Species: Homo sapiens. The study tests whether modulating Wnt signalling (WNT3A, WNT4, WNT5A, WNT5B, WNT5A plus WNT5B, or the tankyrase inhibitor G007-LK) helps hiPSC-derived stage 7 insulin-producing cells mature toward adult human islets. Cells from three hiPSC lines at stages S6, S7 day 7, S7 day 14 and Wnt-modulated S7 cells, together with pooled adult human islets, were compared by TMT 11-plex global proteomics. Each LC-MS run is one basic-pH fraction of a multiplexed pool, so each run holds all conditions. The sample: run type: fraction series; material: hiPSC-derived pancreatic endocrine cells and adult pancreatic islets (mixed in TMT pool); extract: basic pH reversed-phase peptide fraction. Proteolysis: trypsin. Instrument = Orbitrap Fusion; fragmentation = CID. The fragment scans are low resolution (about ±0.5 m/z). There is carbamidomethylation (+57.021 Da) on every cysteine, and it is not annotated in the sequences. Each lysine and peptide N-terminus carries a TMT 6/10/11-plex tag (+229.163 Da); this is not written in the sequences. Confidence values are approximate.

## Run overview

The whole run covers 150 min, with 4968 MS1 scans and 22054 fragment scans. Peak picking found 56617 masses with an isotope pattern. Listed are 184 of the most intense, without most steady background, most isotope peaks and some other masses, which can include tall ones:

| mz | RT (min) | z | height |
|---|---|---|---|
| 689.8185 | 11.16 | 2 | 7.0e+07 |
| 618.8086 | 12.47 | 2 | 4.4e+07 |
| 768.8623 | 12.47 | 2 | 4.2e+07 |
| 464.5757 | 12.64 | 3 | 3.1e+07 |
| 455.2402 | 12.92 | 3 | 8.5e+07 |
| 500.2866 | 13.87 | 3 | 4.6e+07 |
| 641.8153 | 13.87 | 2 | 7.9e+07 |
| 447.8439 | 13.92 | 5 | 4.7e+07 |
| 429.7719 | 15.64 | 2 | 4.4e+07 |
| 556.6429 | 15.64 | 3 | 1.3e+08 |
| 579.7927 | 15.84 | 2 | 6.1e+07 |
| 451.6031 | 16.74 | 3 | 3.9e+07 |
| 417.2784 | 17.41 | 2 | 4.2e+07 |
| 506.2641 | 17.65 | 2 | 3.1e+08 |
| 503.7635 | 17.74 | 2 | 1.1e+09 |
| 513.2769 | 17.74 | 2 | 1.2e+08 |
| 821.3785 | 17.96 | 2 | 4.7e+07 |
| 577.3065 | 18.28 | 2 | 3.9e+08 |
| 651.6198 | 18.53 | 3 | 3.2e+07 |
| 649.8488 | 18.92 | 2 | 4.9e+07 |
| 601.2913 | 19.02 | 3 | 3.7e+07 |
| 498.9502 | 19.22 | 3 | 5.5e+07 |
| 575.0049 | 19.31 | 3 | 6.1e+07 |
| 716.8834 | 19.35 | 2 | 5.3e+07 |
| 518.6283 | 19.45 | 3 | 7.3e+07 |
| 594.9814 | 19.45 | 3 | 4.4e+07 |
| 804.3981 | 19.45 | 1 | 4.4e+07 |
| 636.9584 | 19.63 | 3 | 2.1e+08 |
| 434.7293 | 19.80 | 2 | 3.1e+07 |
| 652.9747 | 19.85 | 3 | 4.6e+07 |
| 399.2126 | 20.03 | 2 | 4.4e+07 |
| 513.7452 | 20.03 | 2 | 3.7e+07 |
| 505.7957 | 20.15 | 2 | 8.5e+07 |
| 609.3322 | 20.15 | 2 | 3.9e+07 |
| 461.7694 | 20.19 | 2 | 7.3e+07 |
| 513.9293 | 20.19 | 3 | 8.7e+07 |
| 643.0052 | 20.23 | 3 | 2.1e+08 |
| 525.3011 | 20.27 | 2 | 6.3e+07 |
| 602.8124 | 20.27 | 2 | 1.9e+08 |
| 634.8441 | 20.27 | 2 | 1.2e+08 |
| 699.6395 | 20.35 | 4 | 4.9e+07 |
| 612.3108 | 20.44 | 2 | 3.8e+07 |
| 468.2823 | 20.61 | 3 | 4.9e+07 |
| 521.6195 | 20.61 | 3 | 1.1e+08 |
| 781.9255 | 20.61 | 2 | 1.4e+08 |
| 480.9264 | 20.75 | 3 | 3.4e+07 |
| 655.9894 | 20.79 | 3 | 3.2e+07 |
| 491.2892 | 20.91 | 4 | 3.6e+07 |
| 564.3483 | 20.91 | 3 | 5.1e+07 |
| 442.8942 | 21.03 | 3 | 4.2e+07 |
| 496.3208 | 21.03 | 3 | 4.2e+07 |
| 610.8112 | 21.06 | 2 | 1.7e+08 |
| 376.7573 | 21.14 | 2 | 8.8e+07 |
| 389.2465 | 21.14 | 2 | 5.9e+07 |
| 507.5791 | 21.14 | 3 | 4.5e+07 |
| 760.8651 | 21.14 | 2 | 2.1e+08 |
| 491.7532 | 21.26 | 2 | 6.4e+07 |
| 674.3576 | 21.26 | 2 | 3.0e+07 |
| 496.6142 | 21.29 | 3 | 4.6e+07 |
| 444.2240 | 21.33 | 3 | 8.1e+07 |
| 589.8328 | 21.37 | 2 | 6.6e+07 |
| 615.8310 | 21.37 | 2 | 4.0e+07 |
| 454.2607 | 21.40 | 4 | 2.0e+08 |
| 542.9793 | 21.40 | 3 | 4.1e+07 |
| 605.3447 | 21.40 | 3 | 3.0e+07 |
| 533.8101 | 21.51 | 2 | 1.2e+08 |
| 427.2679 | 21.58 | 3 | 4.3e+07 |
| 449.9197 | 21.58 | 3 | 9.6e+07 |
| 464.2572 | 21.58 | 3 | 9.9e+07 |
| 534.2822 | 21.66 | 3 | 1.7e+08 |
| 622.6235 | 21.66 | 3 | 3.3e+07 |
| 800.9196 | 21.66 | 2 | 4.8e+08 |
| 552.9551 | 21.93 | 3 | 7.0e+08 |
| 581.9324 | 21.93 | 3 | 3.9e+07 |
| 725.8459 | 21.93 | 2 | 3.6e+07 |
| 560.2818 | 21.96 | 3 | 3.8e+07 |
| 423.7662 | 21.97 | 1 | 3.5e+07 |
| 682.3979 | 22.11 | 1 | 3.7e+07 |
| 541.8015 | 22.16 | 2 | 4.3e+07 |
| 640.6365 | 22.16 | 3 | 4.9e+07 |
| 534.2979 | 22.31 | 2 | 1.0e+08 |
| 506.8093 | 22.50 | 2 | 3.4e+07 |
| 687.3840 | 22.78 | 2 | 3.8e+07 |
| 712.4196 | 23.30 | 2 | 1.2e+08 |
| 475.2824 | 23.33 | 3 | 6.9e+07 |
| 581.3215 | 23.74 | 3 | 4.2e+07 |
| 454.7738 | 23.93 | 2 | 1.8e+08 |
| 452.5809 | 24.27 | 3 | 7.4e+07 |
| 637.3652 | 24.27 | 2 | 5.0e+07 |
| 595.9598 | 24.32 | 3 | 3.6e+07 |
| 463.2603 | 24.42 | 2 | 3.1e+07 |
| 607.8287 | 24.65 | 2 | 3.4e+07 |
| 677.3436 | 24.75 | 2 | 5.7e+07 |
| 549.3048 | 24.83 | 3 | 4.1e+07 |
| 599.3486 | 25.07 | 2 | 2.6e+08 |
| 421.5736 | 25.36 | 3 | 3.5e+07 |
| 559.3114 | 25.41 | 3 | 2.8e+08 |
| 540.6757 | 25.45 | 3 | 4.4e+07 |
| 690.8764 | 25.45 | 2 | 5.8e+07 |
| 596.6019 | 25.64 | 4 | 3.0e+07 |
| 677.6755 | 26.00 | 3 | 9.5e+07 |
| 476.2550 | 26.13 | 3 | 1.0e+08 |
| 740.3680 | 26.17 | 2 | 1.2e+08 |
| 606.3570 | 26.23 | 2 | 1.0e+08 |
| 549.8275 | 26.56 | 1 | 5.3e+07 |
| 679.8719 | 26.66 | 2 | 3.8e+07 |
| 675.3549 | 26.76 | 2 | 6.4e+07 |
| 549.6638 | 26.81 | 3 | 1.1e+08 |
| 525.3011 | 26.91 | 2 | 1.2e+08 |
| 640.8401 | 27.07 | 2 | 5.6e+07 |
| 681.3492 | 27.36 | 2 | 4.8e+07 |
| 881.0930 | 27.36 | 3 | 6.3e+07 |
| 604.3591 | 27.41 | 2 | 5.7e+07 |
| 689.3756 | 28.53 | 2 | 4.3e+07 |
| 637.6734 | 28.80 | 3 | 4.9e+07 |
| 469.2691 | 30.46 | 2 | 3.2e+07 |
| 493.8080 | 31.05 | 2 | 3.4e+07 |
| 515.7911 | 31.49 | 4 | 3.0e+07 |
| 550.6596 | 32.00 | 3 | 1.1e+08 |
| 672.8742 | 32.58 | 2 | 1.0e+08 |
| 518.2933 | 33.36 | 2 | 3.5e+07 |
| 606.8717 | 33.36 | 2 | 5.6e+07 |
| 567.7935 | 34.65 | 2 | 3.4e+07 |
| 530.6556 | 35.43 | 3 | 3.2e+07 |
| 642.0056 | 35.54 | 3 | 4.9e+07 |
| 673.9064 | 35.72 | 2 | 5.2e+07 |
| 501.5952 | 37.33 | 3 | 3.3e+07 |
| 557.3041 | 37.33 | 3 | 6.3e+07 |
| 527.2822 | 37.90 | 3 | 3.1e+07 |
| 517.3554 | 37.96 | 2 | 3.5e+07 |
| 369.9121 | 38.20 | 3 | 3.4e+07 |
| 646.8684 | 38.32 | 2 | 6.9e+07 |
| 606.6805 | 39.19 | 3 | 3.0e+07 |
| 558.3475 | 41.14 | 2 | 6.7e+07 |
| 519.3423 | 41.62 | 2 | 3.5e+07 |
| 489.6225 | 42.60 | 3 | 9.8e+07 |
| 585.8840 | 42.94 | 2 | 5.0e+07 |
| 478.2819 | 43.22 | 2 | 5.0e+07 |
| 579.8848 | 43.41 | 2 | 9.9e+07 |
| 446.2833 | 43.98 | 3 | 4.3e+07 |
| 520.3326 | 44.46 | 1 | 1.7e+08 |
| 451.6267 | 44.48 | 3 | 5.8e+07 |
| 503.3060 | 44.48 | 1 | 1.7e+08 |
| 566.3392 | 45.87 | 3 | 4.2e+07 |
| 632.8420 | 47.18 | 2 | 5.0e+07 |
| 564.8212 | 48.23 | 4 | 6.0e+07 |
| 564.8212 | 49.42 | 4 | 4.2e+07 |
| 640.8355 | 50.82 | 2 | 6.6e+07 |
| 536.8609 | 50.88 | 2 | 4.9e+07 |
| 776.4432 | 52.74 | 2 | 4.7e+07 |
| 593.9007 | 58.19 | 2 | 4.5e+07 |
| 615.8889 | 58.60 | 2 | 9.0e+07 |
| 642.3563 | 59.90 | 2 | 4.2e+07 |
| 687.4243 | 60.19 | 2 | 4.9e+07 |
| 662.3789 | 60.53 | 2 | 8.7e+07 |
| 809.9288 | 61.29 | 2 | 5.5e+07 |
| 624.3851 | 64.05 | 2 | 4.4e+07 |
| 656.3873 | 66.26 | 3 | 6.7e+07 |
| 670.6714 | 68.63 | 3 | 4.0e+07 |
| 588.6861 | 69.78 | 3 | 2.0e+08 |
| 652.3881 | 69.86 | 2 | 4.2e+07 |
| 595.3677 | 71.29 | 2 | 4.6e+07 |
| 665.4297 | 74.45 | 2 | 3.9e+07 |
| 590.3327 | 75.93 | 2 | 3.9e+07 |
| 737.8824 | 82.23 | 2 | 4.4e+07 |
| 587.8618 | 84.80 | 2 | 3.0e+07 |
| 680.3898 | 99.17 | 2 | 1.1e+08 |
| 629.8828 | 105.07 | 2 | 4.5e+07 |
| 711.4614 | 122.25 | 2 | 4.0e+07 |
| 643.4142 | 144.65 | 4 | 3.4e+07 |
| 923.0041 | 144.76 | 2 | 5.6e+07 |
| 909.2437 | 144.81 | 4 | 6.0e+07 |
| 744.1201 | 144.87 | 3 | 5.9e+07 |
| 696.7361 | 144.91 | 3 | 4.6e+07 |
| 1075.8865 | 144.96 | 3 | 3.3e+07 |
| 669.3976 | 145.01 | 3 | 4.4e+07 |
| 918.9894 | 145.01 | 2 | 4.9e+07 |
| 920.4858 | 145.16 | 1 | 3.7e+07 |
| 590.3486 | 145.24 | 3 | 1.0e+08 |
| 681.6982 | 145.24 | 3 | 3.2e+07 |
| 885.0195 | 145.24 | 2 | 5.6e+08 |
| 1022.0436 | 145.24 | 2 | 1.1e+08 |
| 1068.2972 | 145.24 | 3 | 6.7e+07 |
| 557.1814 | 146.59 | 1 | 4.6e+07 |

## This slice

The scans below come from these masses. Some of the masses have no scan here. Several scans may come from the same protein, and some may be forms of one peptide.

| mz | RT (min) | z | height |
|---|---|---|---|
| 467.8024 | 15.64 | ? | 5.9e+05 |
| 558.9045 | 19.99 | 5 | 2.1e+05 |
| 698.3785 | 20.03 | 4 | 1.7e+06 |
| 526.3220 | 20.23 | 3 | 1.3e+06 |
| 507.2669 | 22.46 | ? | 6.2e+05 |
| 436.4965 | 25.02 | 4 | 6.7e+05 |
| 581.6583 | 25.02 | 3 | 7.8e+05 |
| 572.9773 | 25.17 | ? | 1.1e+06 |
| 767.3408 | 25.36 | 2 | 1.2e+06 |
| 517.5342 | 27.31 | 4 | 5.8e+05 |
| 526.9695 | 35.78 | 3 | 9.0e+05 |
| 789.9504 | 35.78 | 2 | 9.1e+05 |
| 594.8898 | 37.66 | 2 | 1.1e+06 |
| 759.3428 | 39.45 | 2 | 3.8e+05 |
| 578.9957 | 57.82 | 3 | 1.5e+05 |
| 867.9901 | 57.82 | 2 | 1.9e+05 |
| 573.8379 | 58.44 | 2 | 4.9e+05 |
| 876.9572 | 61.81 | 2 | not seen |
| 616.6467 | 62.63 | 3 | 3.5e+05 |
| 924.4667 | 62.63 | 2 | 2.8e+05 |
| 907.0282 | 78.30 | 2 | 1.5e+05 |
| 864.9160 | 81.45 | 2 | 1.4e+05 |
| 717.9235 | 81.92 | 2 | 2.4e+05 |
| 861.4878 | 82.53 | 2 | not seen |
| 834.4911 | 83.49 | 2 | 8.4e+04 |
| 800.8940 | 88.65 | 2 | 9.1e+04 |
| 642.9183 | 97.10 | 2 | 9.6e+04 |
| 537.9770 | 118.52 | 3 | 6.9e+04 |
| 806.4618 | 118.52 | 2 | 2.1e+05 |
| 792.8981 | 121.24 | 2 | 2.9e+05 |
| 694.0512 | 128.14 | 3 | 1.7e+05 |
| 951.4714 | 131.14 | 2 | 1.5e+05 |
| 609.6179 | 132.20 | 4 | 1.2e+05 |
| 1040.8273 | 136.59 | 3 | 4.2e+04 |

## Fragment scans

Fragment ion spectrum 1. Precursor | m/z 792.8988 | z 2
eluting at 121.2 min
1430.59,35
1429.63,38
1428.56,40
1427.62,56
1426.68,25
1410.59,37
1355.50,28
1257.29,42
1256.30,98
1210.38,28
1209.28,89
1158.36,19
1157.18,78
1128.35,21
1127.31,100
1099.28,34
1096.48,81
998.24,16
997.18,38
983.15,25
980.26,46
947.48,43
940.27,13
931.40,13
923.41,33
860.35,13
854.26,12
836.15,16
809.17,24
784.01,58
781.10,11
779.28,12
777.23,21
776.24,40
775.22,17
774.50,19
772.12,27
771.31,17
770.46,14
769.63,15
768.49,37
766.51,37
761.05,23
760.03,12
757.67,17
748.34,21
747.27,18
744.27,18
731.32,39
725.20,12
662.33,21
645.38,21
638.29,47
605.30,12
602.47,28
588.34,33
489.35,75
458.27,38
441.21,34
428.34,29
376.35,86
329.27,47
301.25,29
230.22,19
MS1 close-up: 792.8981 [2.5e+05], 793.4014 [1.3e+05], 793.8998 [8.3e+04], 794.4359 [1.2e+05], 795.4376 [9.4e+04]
Peptide: VVCGMFGFPGER
P(correct): 0.99
Also possible: -
Source protein: Lysyl oxidase homolog 2 (LOXL2, Q9Y4K0)
Peak annotations: b8 = 1127.31, y11 = 1256.30, y10 = 1157.18, prec-H2O^2 = 784.01, b1 = 329.27, b7 = 980.26, y11 iso1 = 1257.29, b5 = 776.24, y9 = 997.18, y4 = 458.27, b11 = 1410.59, b6 = 923.41, b3 = 588.34, b2 = 428.34, y7 = 809.17, b4 = 645.38, y6 = 662.33, a5 = 748.34, b5 iso1 = 777.23, b8 iso1 = 1128.35, y10 iso1 = 1158.36, y9 iso1 = 998.24, y8 = 940.27, y5 = 605.30

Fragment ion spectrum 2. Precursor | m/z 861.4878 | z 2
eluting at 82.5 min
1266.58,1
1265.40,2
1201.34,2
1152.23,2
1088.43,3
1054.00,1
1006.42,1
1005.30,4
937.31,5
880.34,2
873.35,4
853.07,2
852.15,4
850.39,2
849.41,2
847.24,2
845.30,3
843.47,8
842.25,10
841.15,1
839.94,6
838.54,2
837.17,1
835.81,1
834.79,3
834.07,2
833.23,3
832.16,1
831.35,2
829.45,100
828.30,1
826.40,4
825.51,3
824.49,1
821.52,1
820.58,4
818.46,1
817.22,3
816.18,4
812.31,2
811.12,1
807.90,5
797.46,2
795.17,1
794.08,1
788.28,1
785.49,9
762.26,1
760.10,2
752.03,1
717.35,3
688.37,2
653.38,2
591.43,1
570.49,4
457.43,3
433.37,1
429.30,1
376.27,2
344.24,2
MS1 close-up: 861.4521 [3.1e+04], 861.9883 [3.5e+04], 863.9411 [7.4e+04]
Peptide: NILM(ox)YGPPGTGK
P(correct): 0.99
Also possible: -
Source protein: ATPase family AAA domain-containing protein 3A (ATAD3A, Q9NVI7)
Peak annotations: y7 = 842.25, y6 = 785.49, b6 = 937.31, b3 = 570.49, y8 = 1005.30, b4 = 717.35, y7-NH3 = 825.51, b2 = 457.43, b5 = 880.34, b1 = 344.24, y10 = 1265.40, y8 iso1 = 1006.42, y10 iso1 = 1266.58

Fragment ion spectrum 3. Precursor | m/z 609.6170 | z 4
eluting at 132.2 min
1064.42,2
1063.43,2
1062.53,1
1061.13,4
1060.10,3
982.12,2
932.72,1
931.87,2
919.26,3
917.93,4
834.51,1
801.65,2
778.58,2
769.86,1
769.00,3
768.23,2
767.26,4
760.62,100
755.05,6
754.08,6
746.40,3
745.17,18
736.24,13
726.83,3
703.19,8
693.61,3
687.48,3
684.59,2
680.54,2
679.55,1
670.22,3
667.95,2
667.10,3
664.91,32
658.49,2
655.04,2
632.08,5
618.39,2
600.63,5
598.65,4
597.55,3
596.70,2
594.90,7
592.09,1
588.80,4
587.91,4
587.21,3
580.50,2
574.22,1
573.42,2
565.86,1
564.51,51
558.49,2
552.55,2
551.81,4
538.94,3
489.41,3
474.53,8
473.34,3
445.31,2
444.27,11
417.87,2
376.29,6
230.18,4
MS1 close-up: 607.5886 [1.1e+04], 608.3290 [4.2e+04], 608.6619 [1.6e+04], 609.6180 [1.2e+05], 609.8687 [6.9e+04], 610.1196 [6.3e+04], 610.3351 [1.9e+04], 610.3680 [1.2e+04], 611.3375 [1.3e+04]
Peptide: VDWDKAWEITKK
P(correct): 0.99
Also possible: -
Source protein: Glycogen phosphorylase, brain form (PYGB, P11216)
Peak annotations: y8^3 = 564.51, y10^3 = 664.91, b8^2 = 745.17, b8-H2O^2 or b8-NH3^2 = 736.24, b2 = 444.27, y11^3 = 703.19, y4^2 = 474.53, y1 = 376.29, y6^2 = 632.08, b5^2 = 551.81, y5^2 = 538.94, b7^2 = 680.54, b2 iso1 = 445.31

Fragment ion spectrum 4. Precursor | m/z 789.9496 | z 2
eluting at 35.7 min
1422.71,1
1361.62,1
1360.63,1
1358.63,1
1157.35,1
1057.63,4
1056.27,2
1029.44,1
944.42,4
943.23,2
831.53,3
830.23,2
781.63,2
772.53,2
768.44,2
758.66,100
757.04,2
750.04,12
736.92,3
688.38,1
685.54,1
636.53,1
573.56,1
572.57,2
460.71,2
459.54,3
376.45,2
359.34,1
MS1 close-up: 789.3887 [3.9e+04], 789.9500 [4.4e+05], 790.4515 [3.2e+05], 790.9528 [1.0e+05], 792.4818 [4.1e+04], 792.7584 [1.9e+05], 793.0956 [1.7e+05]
Peptide: ETNNAAIIM(ox)K
P(correct): 0.90
Also possible: -
Source protein: Glia maturation factor beta (GMFB, P60983)
Peak annotations: y3 = 636.53

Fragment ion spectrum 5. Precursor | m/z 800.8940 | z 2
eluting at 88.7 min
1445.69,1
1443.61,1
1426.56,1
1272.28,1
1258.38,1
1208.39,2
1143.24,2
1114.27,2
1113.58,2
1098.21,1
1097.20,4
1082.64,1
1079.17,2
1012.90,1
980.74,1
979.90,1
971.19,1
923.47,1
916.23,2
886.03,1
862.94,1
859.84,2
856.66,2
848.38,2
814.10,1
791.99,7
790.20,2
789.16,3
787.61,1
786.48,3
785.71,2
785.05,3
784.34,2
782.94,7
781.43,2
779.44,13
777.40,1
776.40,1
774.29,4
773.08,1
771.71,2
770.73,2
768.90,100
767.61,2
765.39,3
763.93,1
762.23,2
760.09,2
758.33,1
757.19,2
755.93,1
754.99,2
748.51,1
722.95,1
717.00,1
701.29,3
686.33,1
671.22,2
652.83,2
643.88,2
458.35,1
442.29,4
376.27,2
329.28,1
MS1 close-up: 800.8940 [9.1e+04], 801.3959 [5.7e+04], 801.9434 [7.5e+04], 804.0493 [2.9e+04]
Peptide: VVCGM(ox)FGFPGER
P(correct): 0.90
Also possible: -
Source protein: Lysyl oxidase homolog 2 (LOXL2, Q9Y4K0)
Peak annotations: prec-H2O^2 = 791.99, b5-H2O = 774.29

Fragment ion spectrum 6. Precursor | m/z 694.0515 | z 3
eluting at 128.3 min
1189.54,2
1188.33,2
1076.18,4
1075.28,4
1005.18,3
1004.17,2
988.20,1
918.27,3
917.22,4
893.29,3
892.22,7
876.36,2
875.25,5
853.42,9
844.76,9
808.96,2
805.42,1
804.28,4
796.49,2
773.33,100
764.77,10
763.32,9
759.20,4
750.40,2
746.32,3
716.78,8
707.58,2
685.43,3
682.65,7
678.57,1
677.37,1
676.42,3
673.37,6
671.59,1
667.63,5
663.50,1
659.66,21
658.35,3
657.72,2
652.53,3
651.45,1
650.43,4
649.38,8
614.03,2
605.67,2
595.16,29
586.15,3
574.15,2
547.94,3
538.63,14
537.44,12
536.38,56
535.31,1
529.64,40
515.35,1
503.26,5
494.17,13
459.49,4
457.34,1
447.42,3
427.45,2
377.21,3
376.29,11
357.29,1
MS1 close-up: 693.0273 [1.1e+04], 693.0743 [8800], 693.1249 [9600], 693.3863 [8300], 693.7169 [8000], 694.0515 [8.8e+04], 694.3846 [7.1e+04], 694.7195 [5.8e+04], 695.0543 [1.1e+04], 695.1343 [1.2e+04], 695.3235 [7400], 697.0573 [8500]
Peptide: AVSSTELSALENICK
P(correct): 0.99
Also possible: -
Source protein: Threonine--tRNA ligase 2, cytoplasmic (TARS3, A2RTX5)
Peak annotations: b13^2 = 773.33, y2 = 536.38, b9-H2O^2 or y7-H2O^2 = 529.64, b10^2 = 595.16, b11^2 = 659.66, y7^2 or b9^2 = 538.63, y2 iso1 = 537.44, y1 = 376.29, b14^2 = 853.42, y4 = 763.32, b12^2 = 716.78, y3 = 649.38, y5 = 892.22, b6 = 804.28, b7 = 917.22, y1 iso1 = 377.21, y4-NH3 = 746.32, y5 iso1 = 893.29, b7 iso1 = 918.27, b6 iso1 = 805.42

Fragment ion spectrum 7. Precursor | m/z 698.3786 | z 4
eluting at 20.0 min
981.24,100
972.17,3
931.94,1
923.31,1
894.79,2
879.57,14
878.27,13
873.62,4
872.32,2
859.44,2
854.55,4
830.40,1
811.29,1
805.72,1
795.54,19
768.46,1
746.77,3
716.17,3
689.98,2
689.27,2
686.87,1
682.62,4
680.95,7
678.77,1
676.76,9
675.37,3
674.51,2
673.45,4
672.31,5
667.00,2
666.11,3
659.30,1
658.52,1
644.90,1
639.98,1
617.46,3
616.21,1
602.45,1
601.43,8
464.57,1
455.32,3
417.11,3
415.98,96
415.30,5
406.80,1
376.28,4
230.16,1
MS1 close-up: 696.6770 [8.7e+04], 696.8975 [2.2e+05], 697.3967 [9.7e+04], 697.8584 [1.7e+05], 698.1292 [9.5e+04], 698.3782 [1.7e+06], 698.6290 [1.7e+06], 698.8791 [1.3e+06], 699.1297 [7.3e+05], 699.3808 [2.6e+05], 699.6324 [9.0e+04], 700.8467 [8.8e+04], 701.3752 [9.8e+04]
Peptide: EEEEQKEGGDGAAGDPKK
P(correct): 0.99
Also possible: -
Source protein: 28 kDa heat- and acid-stable phosphoprotein (PDAP1, Q13442)
Peak annotations: b15^2 = 981.24, y3^2 = 415.98, b10^2 = 795.54, y14-H2O^3 = 676.76, y8^2 = 601.43, b7^2 = 680.95, y14^3 = 682.62, y1 = 376.28, b15-H2O^2 = 972.17, b3 = 617.46, y11^2 = 716.17, b12^2 = 859.44

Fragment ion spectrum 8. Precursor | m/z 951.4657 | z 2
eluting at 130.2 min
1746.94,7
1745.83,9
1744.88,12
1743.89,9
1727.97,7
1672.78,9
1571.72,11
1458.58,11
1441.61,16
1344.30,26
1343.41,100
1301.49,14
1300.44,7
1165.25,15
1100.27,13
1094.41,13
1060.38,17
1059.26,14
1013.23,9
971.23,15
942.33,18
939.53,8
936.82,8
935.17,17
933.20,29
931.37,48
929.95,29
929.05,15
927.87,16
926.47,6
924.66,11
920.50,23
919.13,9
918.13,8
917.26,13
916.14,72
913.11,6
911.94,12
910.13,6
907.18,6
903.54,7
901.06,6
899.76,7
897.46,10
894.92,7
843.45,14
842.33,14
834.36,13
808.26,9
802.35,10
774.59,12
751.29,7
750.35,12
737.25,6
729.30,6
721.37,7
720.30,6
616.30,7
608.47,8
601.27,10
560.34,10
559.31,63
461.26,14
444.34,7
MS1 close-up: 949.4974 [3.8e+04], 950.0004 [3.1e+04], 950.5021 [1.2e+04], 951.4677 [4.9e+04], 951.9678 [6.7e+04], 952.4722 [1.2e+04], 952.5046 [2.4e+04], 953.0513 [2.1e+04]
Peptide: TLDGWEYAFEGTAGR
P(correct): 0.99
Also possible: -
Source protein: Transmembrane 4 L6 family member 18 (TM4SF18, Q96CE8)
Peak annotations: y12 = 1343.41, b3 = 559.31, b6 = 931.37, y12 iso1 = 1344.30, prec-H2O^2 = 942.33, b10 = 1441.61, y9 = 971.23, b8 = 1165.25, y5 = 461.26, b7 = 1094.41, y10 = 1100.27, y14 = 1571.72, y13 = 1458.58, b5 = 802.35, b3 iso1 = 560.34, y8 = 808.26, b2 = 444.34, a6 = 903.54, b4 = 616.30, y7 = 737.25, y7-NH3 = 720.30

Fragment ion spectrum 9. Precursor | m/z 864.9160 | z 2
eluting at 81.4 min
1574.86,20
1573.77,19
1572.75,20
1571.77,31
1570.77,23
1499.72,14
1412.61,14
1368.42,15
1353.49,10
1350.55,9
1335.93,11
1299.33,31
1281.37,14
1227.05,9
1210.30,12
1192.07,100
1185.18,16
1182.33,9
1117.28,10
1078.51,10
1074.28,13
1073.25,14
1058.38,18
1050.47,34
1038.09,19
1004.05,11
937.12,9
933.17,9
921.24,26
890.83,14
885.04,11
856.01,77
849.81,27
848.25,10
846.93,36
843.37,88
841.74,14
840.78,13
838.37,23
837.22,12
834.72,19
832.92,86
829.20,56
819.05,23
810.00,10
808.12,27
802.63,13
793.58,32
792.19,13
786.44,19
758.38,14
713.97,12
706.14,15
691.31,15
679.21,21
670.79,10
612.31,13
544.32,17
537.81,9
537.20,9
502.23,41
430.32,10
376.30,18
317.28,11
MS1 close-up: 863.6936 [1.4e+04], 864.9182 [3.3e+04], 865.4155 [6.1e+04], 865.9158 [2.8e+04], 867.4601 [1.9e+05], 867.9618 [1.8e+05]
Peptide: SLNFTEECASWR
P(correct): 0.99
Also possible: -
Source protein: von Willebrand factor A domain-containing protein 8 (VWA8, A3KMH1)
Peak annotations: prec-H2O^2 = 856.01, b7 = 1050.47, y10 = 1299.33, y6 = 808.12, b6 = 921.24, y5 = 679.21, y8 = 1038.09, b3 = 544.32, y9 = 1185.18, b4 = 691.31, b10 = 1368.42, b9 = 1281.37, y11 = 1412.61, b5 = 792.19, b8 = 1210.30, b2 = 430.32, b10-H2O = 1350.55, y7 = 937.12

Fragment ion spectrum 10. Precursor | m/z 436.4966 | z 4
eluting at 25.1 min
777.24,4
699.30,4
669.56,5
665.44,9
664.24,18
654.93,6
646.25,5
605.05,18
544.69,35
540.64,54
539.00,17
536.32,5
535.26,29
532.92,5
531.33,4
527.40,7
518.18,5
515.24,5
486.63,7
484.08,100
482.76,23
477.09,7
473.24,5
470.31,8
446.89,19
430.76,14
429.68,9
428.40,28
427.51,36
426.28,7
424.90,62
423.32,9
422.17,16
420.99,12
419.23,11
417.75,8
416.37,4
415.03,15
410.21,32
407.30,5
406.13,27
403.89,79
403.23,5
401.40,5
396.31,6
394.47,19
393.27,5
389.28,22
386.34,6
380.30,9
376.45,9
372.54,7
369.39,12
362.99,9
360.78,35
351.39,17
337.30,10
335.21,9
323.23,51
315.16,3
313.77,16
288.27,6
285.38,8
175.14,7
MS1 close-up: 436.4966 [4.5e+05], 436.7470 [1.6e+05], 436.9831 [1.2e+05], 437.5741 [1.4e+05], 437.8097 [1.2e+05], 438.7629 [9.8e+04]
Peptide: KHELLEEACR
P(correct): 0.99
Also possible: -
Source protein: Liprin-alpha-3 (PPFIA3, O75145)
Peak annotations: b4^2 = 484.08, b6^3 = 403.89, b5^2 = 540.64, b3^2 = 427.51, b5^3 = 360.78, y4 = 535.26, y3 = 406.13, y6^2 = 389.28, b7^3 = 446.89, y5 = 664.24, b6^2 = 605.05, y2 = 335.21, b2^2 = 362.99, y1 = 175.14, y4 iso1 = 536.32, y3 iso1 = 407.30, b7^2 = 669.56, y6 = 777.24

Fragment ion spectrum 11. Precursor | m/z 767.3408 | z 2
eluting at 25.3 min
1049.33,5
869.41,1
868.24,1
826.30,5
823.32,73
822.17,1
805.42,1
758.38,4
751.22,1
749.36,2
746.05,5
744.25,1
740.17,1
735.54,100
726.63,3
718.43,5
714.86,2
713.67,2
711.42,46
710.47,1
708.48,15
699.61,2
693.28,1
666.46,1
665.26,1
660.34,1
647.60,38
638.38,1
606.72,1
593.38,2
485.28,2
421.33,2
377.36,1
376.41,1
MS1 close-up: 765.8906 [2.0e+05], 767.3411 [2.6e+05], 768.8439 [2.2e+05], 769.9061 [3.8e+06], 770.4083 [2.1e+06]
Peptide: FSEDDPEYM(ox)R
P(correct): 0.99
Also possible: -
Source protein: Beta-adducin (ADD2, P35612)
Peak annotations: b5 = 823.32, y5 = 711.42, b4 = 708.48, b7 = 1049.33, y6 = 826.30, prec-H2O^2 = 758.38, y3 = 485.28

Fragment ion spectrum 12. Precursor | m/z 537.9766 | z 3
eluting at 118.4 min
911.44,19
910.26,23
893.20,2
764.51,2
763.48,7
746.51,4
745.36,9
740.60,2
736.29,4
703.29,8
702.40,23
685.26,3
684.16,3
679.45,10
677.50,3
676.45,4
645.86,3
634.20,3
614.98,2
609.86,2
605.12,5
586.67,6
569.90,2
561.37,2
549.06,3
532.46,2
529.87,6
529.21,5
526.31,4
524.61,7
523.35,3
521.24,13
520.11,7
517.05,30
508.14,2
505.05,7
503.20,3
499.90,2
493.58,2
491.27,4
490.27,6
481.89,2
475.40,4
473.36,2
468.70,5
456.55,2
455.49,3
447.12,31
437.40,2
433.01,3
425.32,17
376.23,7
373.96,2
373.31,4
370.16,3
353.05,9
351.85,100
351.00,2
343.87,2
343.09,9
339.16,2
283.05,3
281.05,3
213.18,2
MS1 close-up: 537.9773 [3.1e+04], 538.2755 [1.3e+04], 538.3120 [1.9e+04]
Peptide: IYGISFPDNK
P(correct): 0.99
Also possible: -
Source protein: Threonine--tRNA ligase 2, cytoplasmic (TARS3, A2RTX5)
Peak annotations: y4^2 = 351.85, b6-H2O^2 = 447.12, y4 = 702.40, b6 = 910.26, y5^2 = 425.32, b5-H2O = 745.36, b1 = 343.09, y4 iso1 = 703.29, y1 = 376.23, b5 = 763.48, y2 = 490.27, y6^2 = 468.70, b5-H2O iso1 = 746.51, b4 = 676.45, b5 iso1 = 764.51

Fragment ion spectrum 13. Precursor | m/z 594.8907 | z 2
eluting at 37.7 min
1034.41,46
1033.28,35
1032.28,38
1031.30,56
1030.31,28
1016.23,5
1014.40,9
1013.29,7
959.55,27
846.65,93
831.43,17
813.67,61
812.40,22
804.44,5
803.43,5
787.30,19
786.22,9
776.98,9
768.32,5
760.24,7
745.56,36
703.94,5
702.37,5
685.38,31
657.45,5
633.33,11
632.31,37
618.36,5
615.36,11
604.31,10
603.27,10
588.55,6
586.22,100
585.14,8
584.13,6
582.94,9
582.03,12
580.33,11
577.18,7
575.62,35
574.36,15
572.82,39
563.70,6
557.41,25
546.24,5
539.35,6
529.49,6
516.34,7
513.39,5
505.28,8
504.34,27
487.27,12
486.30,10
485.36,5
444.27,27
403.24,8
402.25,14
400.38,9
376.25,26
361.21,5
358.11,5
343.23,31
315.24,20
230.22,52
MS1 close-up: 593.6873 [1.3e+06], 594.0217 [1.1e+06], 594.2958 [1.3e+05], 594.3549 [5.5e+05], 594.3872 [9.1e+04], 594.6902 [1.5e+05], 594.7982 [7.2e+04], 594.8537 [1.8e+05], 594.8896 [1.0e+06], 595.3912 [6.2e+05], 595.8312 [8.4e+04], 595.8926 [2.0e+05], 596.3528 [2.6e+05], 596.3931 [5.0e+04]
Peptide: ITLAGQK
P(correct): 0.70
Also possible: -
Source protein: Zinc finger B-box domain-containing protein 1 (ZBBX, A8MT70), if the peptide is right
Peak annotations: prec-H2O^2 = 586.22, y6 = 846.65, y4 = 632.31, y5 = 745.56, b5 = 685.38, b1 = 343.23, b2 = 444.27, y2 = 504.34, y1 = 376.25, b3 = 557.41, a1 = 315.24, y2-NH3 = 487.27, y4-NH3 = 615.36, y4 iso1 = 633.33, y2-H2O = 486.30, y2 iso1 = 505.28, a3 = 529.49, b3-H2O = 539.35, a5 = 657.45

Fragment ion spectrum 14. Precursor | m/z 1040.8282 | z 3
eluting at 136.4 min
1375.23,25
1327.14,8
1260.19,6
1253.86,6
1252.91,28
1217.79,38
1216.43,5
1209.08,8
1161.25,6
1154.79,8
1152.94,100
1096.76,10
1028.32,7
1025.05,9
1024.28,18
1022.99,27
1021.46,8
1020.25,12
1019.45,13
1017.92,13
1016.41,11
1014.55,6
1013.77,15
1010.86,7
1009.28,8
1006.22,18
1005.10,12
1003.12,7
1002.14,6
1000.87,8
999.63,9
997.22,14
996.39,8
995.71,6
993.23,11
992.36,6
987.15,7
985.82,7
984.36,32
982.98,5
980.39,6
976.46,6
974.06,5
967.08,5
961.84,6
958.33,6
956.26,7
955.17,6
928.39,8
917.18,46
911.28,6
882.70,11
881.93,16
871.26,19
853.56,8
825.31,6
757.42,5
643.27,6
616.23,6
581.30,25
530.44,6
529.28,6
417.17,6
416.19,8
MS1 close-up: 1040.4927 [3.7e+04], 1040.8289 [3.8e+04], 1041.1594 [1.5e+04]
Peptide: not identified

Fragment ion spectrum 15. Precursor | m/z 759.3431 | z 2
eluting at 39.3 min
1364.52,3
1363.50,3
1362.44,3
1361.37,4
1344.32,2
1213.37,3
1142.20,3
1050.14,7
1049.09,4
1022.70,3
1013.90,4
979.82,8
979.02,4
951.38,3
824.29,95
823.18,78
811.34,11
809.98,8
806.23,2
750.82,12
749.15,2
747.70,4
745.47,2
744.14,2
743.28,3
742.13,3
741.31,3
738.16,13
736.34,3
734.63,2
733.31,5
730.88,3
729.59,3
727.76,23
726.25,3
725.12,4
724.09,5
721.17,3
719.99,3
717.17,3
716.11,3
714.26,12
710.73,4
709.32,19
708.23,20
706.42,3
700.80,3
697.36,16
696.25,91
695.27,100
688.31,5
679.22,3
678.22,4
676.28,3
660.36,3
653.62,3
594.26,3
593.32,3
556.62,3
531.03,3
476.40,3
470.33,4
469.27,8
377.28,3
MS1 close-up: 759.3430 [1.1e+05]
Relative to scan 11, this peptide measures about 16.00 Da lighter. The peaks in common include scan 11's b4 and b5. Moved by the same mass: that scan's y3 to 469.27, y5 to 695.27.
Peptide: FSEDDPEYMR
P(correct): 0.99
Also possible: -
Source protein: Beta-adducin (ADD2, P35612)
Peak annotations: y5 = 695.27, b5 = 823.18, b4 = 708.23, y3 = 469.27, y5-NH3 = 678.22, b3 = 593.32, b1 = 377.28

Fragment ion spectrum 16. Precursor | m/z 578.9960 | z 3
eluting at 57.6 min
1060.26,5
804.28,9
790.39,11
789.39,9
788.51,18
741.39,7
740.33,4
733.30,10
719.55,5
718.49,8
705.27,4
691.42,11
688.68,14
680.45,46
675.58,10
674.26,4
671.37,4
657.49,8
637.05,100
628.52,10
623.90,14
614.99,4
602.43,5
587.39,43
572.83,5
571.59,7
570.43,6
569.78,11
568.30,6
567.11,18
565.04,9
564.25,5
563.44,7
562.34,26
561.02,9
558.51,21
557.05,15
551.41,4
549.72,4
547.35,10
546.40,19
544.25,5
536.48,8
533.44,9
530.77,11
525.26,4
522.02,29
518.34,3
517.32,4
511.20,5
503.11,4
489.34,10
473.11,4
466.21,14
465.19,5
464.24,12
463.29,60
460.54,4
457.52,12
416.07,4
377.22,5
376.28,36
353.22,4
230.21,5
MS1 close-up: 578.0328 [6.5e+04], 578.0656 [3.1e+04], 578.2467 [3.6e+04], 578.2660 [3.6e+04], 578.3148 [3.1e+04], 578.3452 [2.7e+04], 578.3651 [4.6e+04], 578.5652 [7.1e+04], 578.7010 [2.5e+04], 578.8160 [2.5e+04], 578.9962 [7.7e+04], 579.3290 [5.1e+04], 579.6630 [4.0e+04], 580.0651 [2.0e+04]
Peptide: VEM(ox)QPTELVSK
P(correct): 0.99
Also possible: -
Source protein: Band 4.1-like protein 2 (EPB41L2, O43491)
Peak annotations: b9^2 = 637.05, y2 = 463.29, b10^2 = 680.45, b8^2 = 587.39, y1 = 376.28, b7-H2O^2 = 522.02, y3 = 562.34, y8-H2O^2 = 557.05, b6^2 = 466.21, y2 iso1 = 464.24, b7^2 = 530.77, b4 = 733.30, y4 = 675.58, y4-H2O = 657.49, y3 iso1 = 563.44, y1 iso1 = 377.22, y3-H2O = 544.25, b10-H2O^2 = 671.37

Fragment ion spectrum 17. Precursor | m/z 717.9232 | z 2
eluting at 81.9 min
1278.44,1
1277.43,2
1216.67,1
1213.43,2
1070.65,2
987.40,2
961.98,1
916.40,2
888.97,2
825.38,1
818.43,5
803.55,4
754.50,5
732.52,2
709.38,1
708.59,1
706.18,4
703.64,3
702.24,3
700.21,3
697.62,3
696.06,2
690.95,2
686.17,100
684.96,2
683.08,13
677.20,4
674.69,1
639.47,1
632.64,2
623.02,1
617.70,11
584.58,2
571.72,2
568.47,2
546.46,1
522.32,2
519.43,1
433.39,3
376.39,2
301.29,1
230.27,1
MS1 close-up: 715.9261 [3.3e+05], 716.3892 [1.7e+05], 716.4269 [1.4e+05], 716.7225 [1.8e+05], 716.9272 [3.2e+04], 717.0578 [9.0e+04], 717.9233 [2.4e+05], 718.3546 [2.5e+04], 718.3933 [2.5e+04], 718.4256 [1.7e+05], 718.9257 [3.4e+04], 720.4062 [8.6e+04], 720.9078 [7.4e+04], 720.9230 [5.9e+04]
Peptide: AM(ox)AIADALGK
P(correct): 0.99
Also possible: -
Source protein: UDP-glucuronosyltransferase 1A7 (UGT1A7, Q9HAW7) (or a close relative)
Peak annotations: y4 = 617.70, b6 = 818.43, y6 = 803.55, b5 = 703.64, y2 = 433.39, y5 = 732.52, b4 = 632.64

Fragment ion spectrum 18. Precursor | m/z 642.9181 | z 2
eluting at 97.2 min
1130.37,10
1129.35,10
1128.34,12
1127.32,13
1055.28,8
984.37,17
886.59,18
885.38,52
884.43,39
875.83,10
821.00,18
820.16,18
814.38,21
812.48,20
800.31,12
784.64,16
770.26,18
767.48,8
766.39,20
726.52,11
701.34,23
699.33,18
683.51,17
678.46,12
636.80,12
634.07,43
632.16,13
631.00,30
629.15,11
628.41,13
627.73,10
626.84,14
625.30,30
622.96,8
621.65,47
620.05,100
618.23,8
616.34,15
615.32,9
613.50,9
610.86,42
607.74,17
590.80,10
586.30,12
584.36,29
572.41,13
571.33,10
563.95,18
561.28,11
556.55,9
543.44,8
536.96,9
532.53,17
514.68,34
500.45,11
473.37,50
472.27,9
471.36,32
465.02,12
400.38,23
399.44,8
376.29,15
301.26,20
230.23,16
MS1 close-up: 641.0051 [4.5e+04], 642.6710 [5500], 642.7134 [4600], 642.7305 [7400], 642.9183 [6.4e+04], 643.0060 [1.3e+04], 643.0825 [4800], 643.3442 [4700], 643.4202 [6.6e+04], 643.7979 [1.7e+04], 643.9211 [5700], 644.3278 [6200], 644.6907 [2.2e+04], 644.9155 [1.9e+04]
Peptide: ASTLPLPK
P(correct): 0.75
Also possible: -
Source protein: Cytochrome P450 26C1 (CYP26C1, Q6V0L0), if the peptide is right
Peak annotations: y2 = 473.37, prec-H2O^2 = 634.07, b3-H2O = 471.36, b4-H2O = 584.36, b6 = 812.48, b1 = 301.26, b5 = 699.33, y4 = 683.51, y1 = 376.29, y3 = 586.30, b3-H2O iso1 = 472.27

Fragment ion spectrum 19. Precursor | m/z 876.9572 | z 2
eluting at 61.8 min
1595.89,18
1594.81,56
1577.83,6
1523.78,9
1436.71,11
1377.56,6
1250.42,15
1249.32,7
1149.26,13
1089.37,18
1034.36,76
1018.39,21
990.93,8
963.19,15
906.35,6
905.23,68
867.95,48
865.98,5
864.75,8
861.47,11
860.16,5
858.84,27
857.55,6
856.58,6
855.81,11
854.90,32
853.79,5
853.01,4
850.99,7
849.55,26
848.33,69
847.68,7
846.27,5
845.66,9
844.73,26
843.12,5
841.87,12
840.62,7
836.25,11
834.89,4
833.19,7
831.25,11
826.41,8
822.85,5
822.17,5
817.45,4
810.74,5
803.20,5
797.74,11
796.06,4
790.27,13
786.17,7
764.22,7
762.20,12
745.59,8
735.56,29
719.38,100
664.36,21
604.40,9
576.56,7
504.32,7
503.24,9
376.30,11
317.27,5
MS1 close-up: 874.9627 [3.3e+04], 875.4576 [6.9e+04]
Peptide: SWTDADLACQK
P(correct): 0.99
Also possible: -
Source protein: Regenerating islet-derived protein 3-alpha (REG3A, Q06141)
Peak annotations: b4 = 719.38, y7 = 1034.36, y5 = 848.33, b6 = 905.23, prec-H2O^2 = 867.95, y4 = 735.56, b7 = 1018.39, y3 = 664.36, b8 = 1089.37, y9 = 1250.42, y6 = 963.19, b5 = 790.27, y8 = 1149.26, a5 = 762.20, y5-NH3 = 831.25, y1 = 376.30, y10 = 1436.71, b2 = 503.24, b3 = 604.40, b9 = 1249.32, b6 iso1 = 906.35, b10 = 1377.56, b1 = 317.27

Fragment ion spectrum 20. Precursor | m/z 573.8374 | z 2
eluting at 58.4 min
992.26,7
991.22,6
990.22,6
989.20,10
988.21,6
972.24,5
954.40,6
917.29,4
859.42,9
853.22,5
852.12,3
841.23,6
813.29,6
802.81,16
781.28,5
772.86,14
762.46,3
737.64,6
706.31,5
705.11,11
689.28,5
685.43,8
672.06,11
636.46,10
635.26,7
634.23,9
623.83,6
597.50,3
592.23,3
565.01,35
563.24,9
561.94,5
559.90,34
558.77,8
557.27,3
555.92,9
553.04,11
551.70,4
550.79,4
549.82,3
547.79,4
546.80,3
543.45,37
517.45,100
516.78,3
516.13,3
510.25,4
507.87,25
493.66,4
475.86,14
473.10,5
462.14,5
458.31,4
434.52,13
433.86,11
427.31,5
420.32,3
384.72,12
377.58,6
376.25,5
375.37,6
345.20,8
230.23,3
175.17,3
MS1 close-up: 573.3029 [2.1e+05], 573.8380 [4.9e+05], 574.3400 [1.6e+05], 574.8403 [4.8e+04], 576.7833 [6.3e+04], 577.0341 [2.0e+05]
Peptide: DINLSSLR
P(correct): 0.99
Also possible: -
Source protein: Disco-interacting protein 2 homolog C (DIP2C, Q9Y2E4)
Peak annotations: prec-H2O^2 = 565.01, b6 = 859.42, b4 = 685.43, b1 = 345.20, y3 = 375.37, y6 = 689.28, y4 = 462.14, b2 = 458.31, y1 = 175.17, y5-H2O = 557.27

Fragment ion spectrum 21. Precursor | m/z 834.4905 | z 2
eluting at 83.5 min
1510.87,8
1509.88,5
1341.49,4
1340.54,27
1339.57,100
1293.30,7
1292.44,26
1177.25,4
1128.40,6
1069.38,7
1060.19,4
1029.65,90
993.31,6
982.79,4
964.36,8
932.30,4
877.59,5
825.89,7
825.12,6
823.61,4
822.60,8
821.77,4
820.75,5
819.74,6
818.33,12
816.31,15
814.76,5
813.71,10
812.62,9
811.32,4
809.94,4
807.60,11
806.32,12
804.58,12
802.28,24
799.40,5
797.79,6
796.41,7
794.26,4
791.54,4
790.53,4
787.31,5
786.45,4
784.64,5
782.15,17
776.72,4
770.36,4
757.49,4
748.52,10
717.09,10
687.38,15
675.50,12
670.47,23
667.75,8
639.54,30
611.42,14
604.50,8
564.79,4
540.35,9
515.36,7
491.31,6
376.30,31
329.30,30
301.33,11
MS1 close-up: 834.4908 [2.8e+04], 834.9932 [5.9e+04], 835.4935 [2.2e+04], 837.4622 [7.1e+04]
Peptide: VPNVPQEALDK
P(correct): 0.99
Also possible: -
Source protein: von Willebrand factor A domain-containing protein 8 (VWA8, A3KMH1)
Peak annotations: y10 = 1339.57, y7 = 1029.65, y1 = 376.30, b1 = 329.30, b4 = 639.54, y10 iso1 = 1340.54, y10^2 = 670.47, a4 = 611.42, y4 = 675.50, y5 = 804.58, a1 = 301.33, b3 = 540.35, y3 = 604.50, y7^2 = 515.36, y2 = 491.31, y8^2 = 564.79, y5-H2O = 786.45

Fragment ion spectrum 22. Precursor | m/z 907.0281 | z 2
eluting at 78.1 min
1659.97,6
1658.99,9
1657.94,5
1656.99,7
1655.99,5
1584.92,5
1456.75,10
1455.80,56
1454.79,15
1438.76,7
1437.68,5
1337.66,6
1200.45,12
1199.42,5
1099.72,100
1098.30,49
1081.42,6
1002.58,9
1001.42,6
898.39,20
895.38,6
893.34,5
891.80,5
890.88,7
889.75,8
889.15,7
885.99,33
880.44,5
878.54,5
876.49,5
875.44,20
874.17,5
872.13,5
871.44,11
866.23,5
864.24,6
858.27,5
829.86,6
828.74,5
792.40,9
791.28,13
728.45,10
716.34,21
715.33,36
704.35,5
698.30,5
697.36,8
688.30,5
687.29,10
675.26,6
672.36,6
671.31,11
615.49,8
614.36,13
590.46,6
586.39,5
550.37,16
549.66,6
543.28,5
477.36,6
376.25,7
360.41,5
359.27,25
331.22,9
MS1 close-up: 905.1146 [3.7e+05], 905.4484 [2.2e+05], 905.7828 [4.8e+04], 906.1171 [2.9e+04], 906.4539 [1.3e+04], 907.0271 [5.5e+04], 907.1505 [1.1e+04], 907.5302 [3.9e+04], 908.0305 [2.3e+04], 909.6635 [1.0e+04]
Peptide: EPSATPPISNLTK
P(correct): 0.99
Also possible: -
Source protein: CAP-Gly domain-containing linker protein 1 (CLIP1, P30622)
Peak annotations: y8 = 1098.30, b5 = 715.33, b1 = 359.27, b5 iso1 = 716.34, y12 = 1454.79, b4 = 614.36, y5 = 791.28, a5 or y4-NH3 = 687.29, a1 = 331.22, b5-H2O = 697.36, y1 = 376.25, y7 = 1001.42, y2 = 477.36, y3 = 590.46, b1 iso1 = 360.41, a4 = 586.39, b3 = 543.28, y4 = 704.35, b5-H2O iso1 = 698.30

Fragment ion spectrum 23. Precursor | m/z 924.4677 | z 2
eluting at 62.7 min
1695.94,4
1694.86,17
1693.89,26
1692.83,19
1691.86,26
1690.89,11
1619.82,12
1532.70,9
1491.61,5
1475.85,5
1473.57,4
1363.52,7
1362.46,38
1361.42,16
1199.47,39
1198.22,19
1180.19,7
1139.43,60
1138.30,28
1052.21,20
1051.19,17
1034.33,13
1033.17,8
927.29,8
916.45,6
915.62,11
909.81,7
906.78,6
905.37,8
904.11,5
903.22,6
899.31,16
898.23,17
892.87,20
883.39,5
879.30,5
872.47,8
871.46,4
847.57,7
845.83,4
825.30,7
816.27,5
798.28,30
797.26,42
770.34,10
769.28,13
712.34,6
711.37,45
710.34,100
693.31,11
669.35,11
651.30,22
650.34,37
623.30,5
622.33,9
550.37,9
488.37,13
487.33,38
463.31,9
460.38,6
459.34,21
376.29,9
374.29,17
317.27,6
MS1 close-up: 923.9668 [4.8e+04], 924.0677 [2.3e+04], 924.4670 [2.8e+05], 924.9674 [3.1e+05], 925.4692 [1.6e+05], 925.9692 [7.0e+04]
Peptide: SGIYFEPDCSSK
P(correct): 0.99
Also possible: -
Source protein: Cathepsin L2 (CTSV, O60911)
Peak annotations: y4 = 710.34, y4 iso1 = 711.37, b5 = 797.26, b3 = 487.33, b4 = 650.34, b8 = 1138.30, a3 = 459.34, y8 = 1198.22, a6 = 898.23, b2 = 374.29, y7 = 1051.19, y9 = 1361.42, y7-NH3 = 1034.33, a5 = 769.28, b3 iso1 = 488.37, prec-H2O^2 = 915.62, a4 = 622.33, y1 = 376.29, y2 = 463.31, y3 = 550.37, y6-NH3 = 905.37, y7-H2O = 1033.17, y5 = 825.30, b1 = 317.27

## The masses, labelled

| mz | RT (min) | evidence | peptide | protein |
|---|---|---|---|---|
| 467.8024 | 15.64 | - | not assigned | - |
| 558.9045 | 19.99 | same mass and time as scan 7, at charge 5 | EEEEQKEGGDGAAGDPKK | PDAP1 |
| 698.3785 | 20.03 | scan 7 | EEEEQKEGGDGAAGDPKK | PDAP1 |
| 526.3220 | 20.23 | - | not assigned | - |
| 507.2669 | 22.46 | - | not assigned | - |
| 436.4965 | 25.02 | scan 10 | KHELLEEACR | PPFIA3 |
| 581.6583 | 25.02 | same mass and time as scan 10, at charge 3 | KHELLEEACR | PPFIA3 |
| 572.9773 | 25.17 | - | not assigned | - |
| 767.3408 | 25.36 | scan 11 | FSEDDPEYM(ox)R | ADD2 |
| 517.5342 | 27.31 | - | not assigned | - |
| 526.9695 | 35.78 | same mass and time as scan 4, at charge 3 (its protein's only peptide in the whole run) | ETNNAAIIM(ox)K | GMFB (rests on one peptide) |
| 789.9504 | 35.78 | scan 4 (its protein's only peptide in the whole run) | ETNNAAIIM(ox)K | GMFB (rests on one peptide) |
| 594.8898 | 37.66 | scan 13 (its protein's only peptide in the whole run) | ITLAGQK (uncertain) | ZBBX, if the peptide is right (rests on one peptide) |
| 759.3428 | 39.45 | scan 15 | FSEDDPEYMR | ADD2 |
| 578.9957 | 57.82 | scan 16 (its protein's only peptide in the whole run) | VEM(ox)QPTELVSK | EPB41L2 (rests on one peptide) |
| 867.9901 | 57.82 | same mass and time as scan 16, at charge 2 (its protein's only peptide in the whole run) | VEM(ox)QPTELVSK | EPB41L2 (rests on one peptide) |
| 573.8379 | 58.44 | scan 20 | DINLSSLR | DIP2C |
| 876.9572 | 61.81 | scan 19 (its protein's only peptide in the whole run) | SWTDADLACQK | REG3A (rests on one peptide) |
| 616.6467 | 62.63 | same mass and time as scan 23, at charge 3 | SGIYFEPDCSSK | CTSV |
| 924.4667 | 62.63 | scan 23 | SGIYFEPDCSSK | CTSV |
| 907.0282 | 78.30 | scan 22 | EPSATPPISNLTK | CLIP1 |
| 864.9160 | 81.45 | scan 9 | SLNFTEECASWR | VWA8 |
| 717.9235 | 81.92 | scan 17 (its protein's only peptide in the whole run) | AM(ox)AIADALGK | UGT1A7 (or a close relative) (rests on one peptide) |
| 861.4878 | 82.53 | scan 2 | NILM(ox)YGPPGTGK | ATAD3A |
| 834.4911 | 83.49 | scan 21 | VPNVPQEALDK | VWA8 |
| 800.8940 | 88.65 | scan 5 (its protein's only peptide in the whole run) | VVCGM(ox)FGFPGER | LOXL2 (rests on one peptide) |
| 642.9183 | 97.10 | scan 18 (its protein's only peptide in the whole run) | ASTLPLPK (uncertain) | CYP26C1, if the peptide is right (rests on one peptide) |
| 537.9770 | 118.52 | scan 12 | IYGISFPDNK | TARS3 |
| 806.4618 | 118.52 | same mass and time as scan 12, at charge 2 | IYGISFPDNK | TARS3 |
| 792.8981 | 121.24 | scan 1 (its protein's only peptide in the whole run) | VVCGMFGFPGER | LOXL2 (rests on one peptide) |
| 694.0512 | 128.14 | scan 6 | AVSSTELSALENICK | TARS3 |
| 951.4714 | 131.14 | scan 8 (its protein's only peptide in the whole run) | TLDGWEYAFEGTAGR | TM4SF18 (rests on one peptide) |
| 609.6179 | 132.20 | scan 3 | VDWDKAWEITKK | PYGB |
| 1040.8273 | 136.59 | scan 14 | not assigned | - |

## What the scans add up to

- Scans 6 and 12: 2 peptides of Threonine--tRNA ligase 2, cytoplasmic (TARS3, A2RTX5). These scans cover residues 272-286 and 376-385 of its 802 residues.
- Scans 9 and 21: 2 peptides of von Willebrand factor A domain-containing protein 8 (VWA8, A3KMH1). These scans cover residues 624-634 and 1094-1105 of its 1905 residues.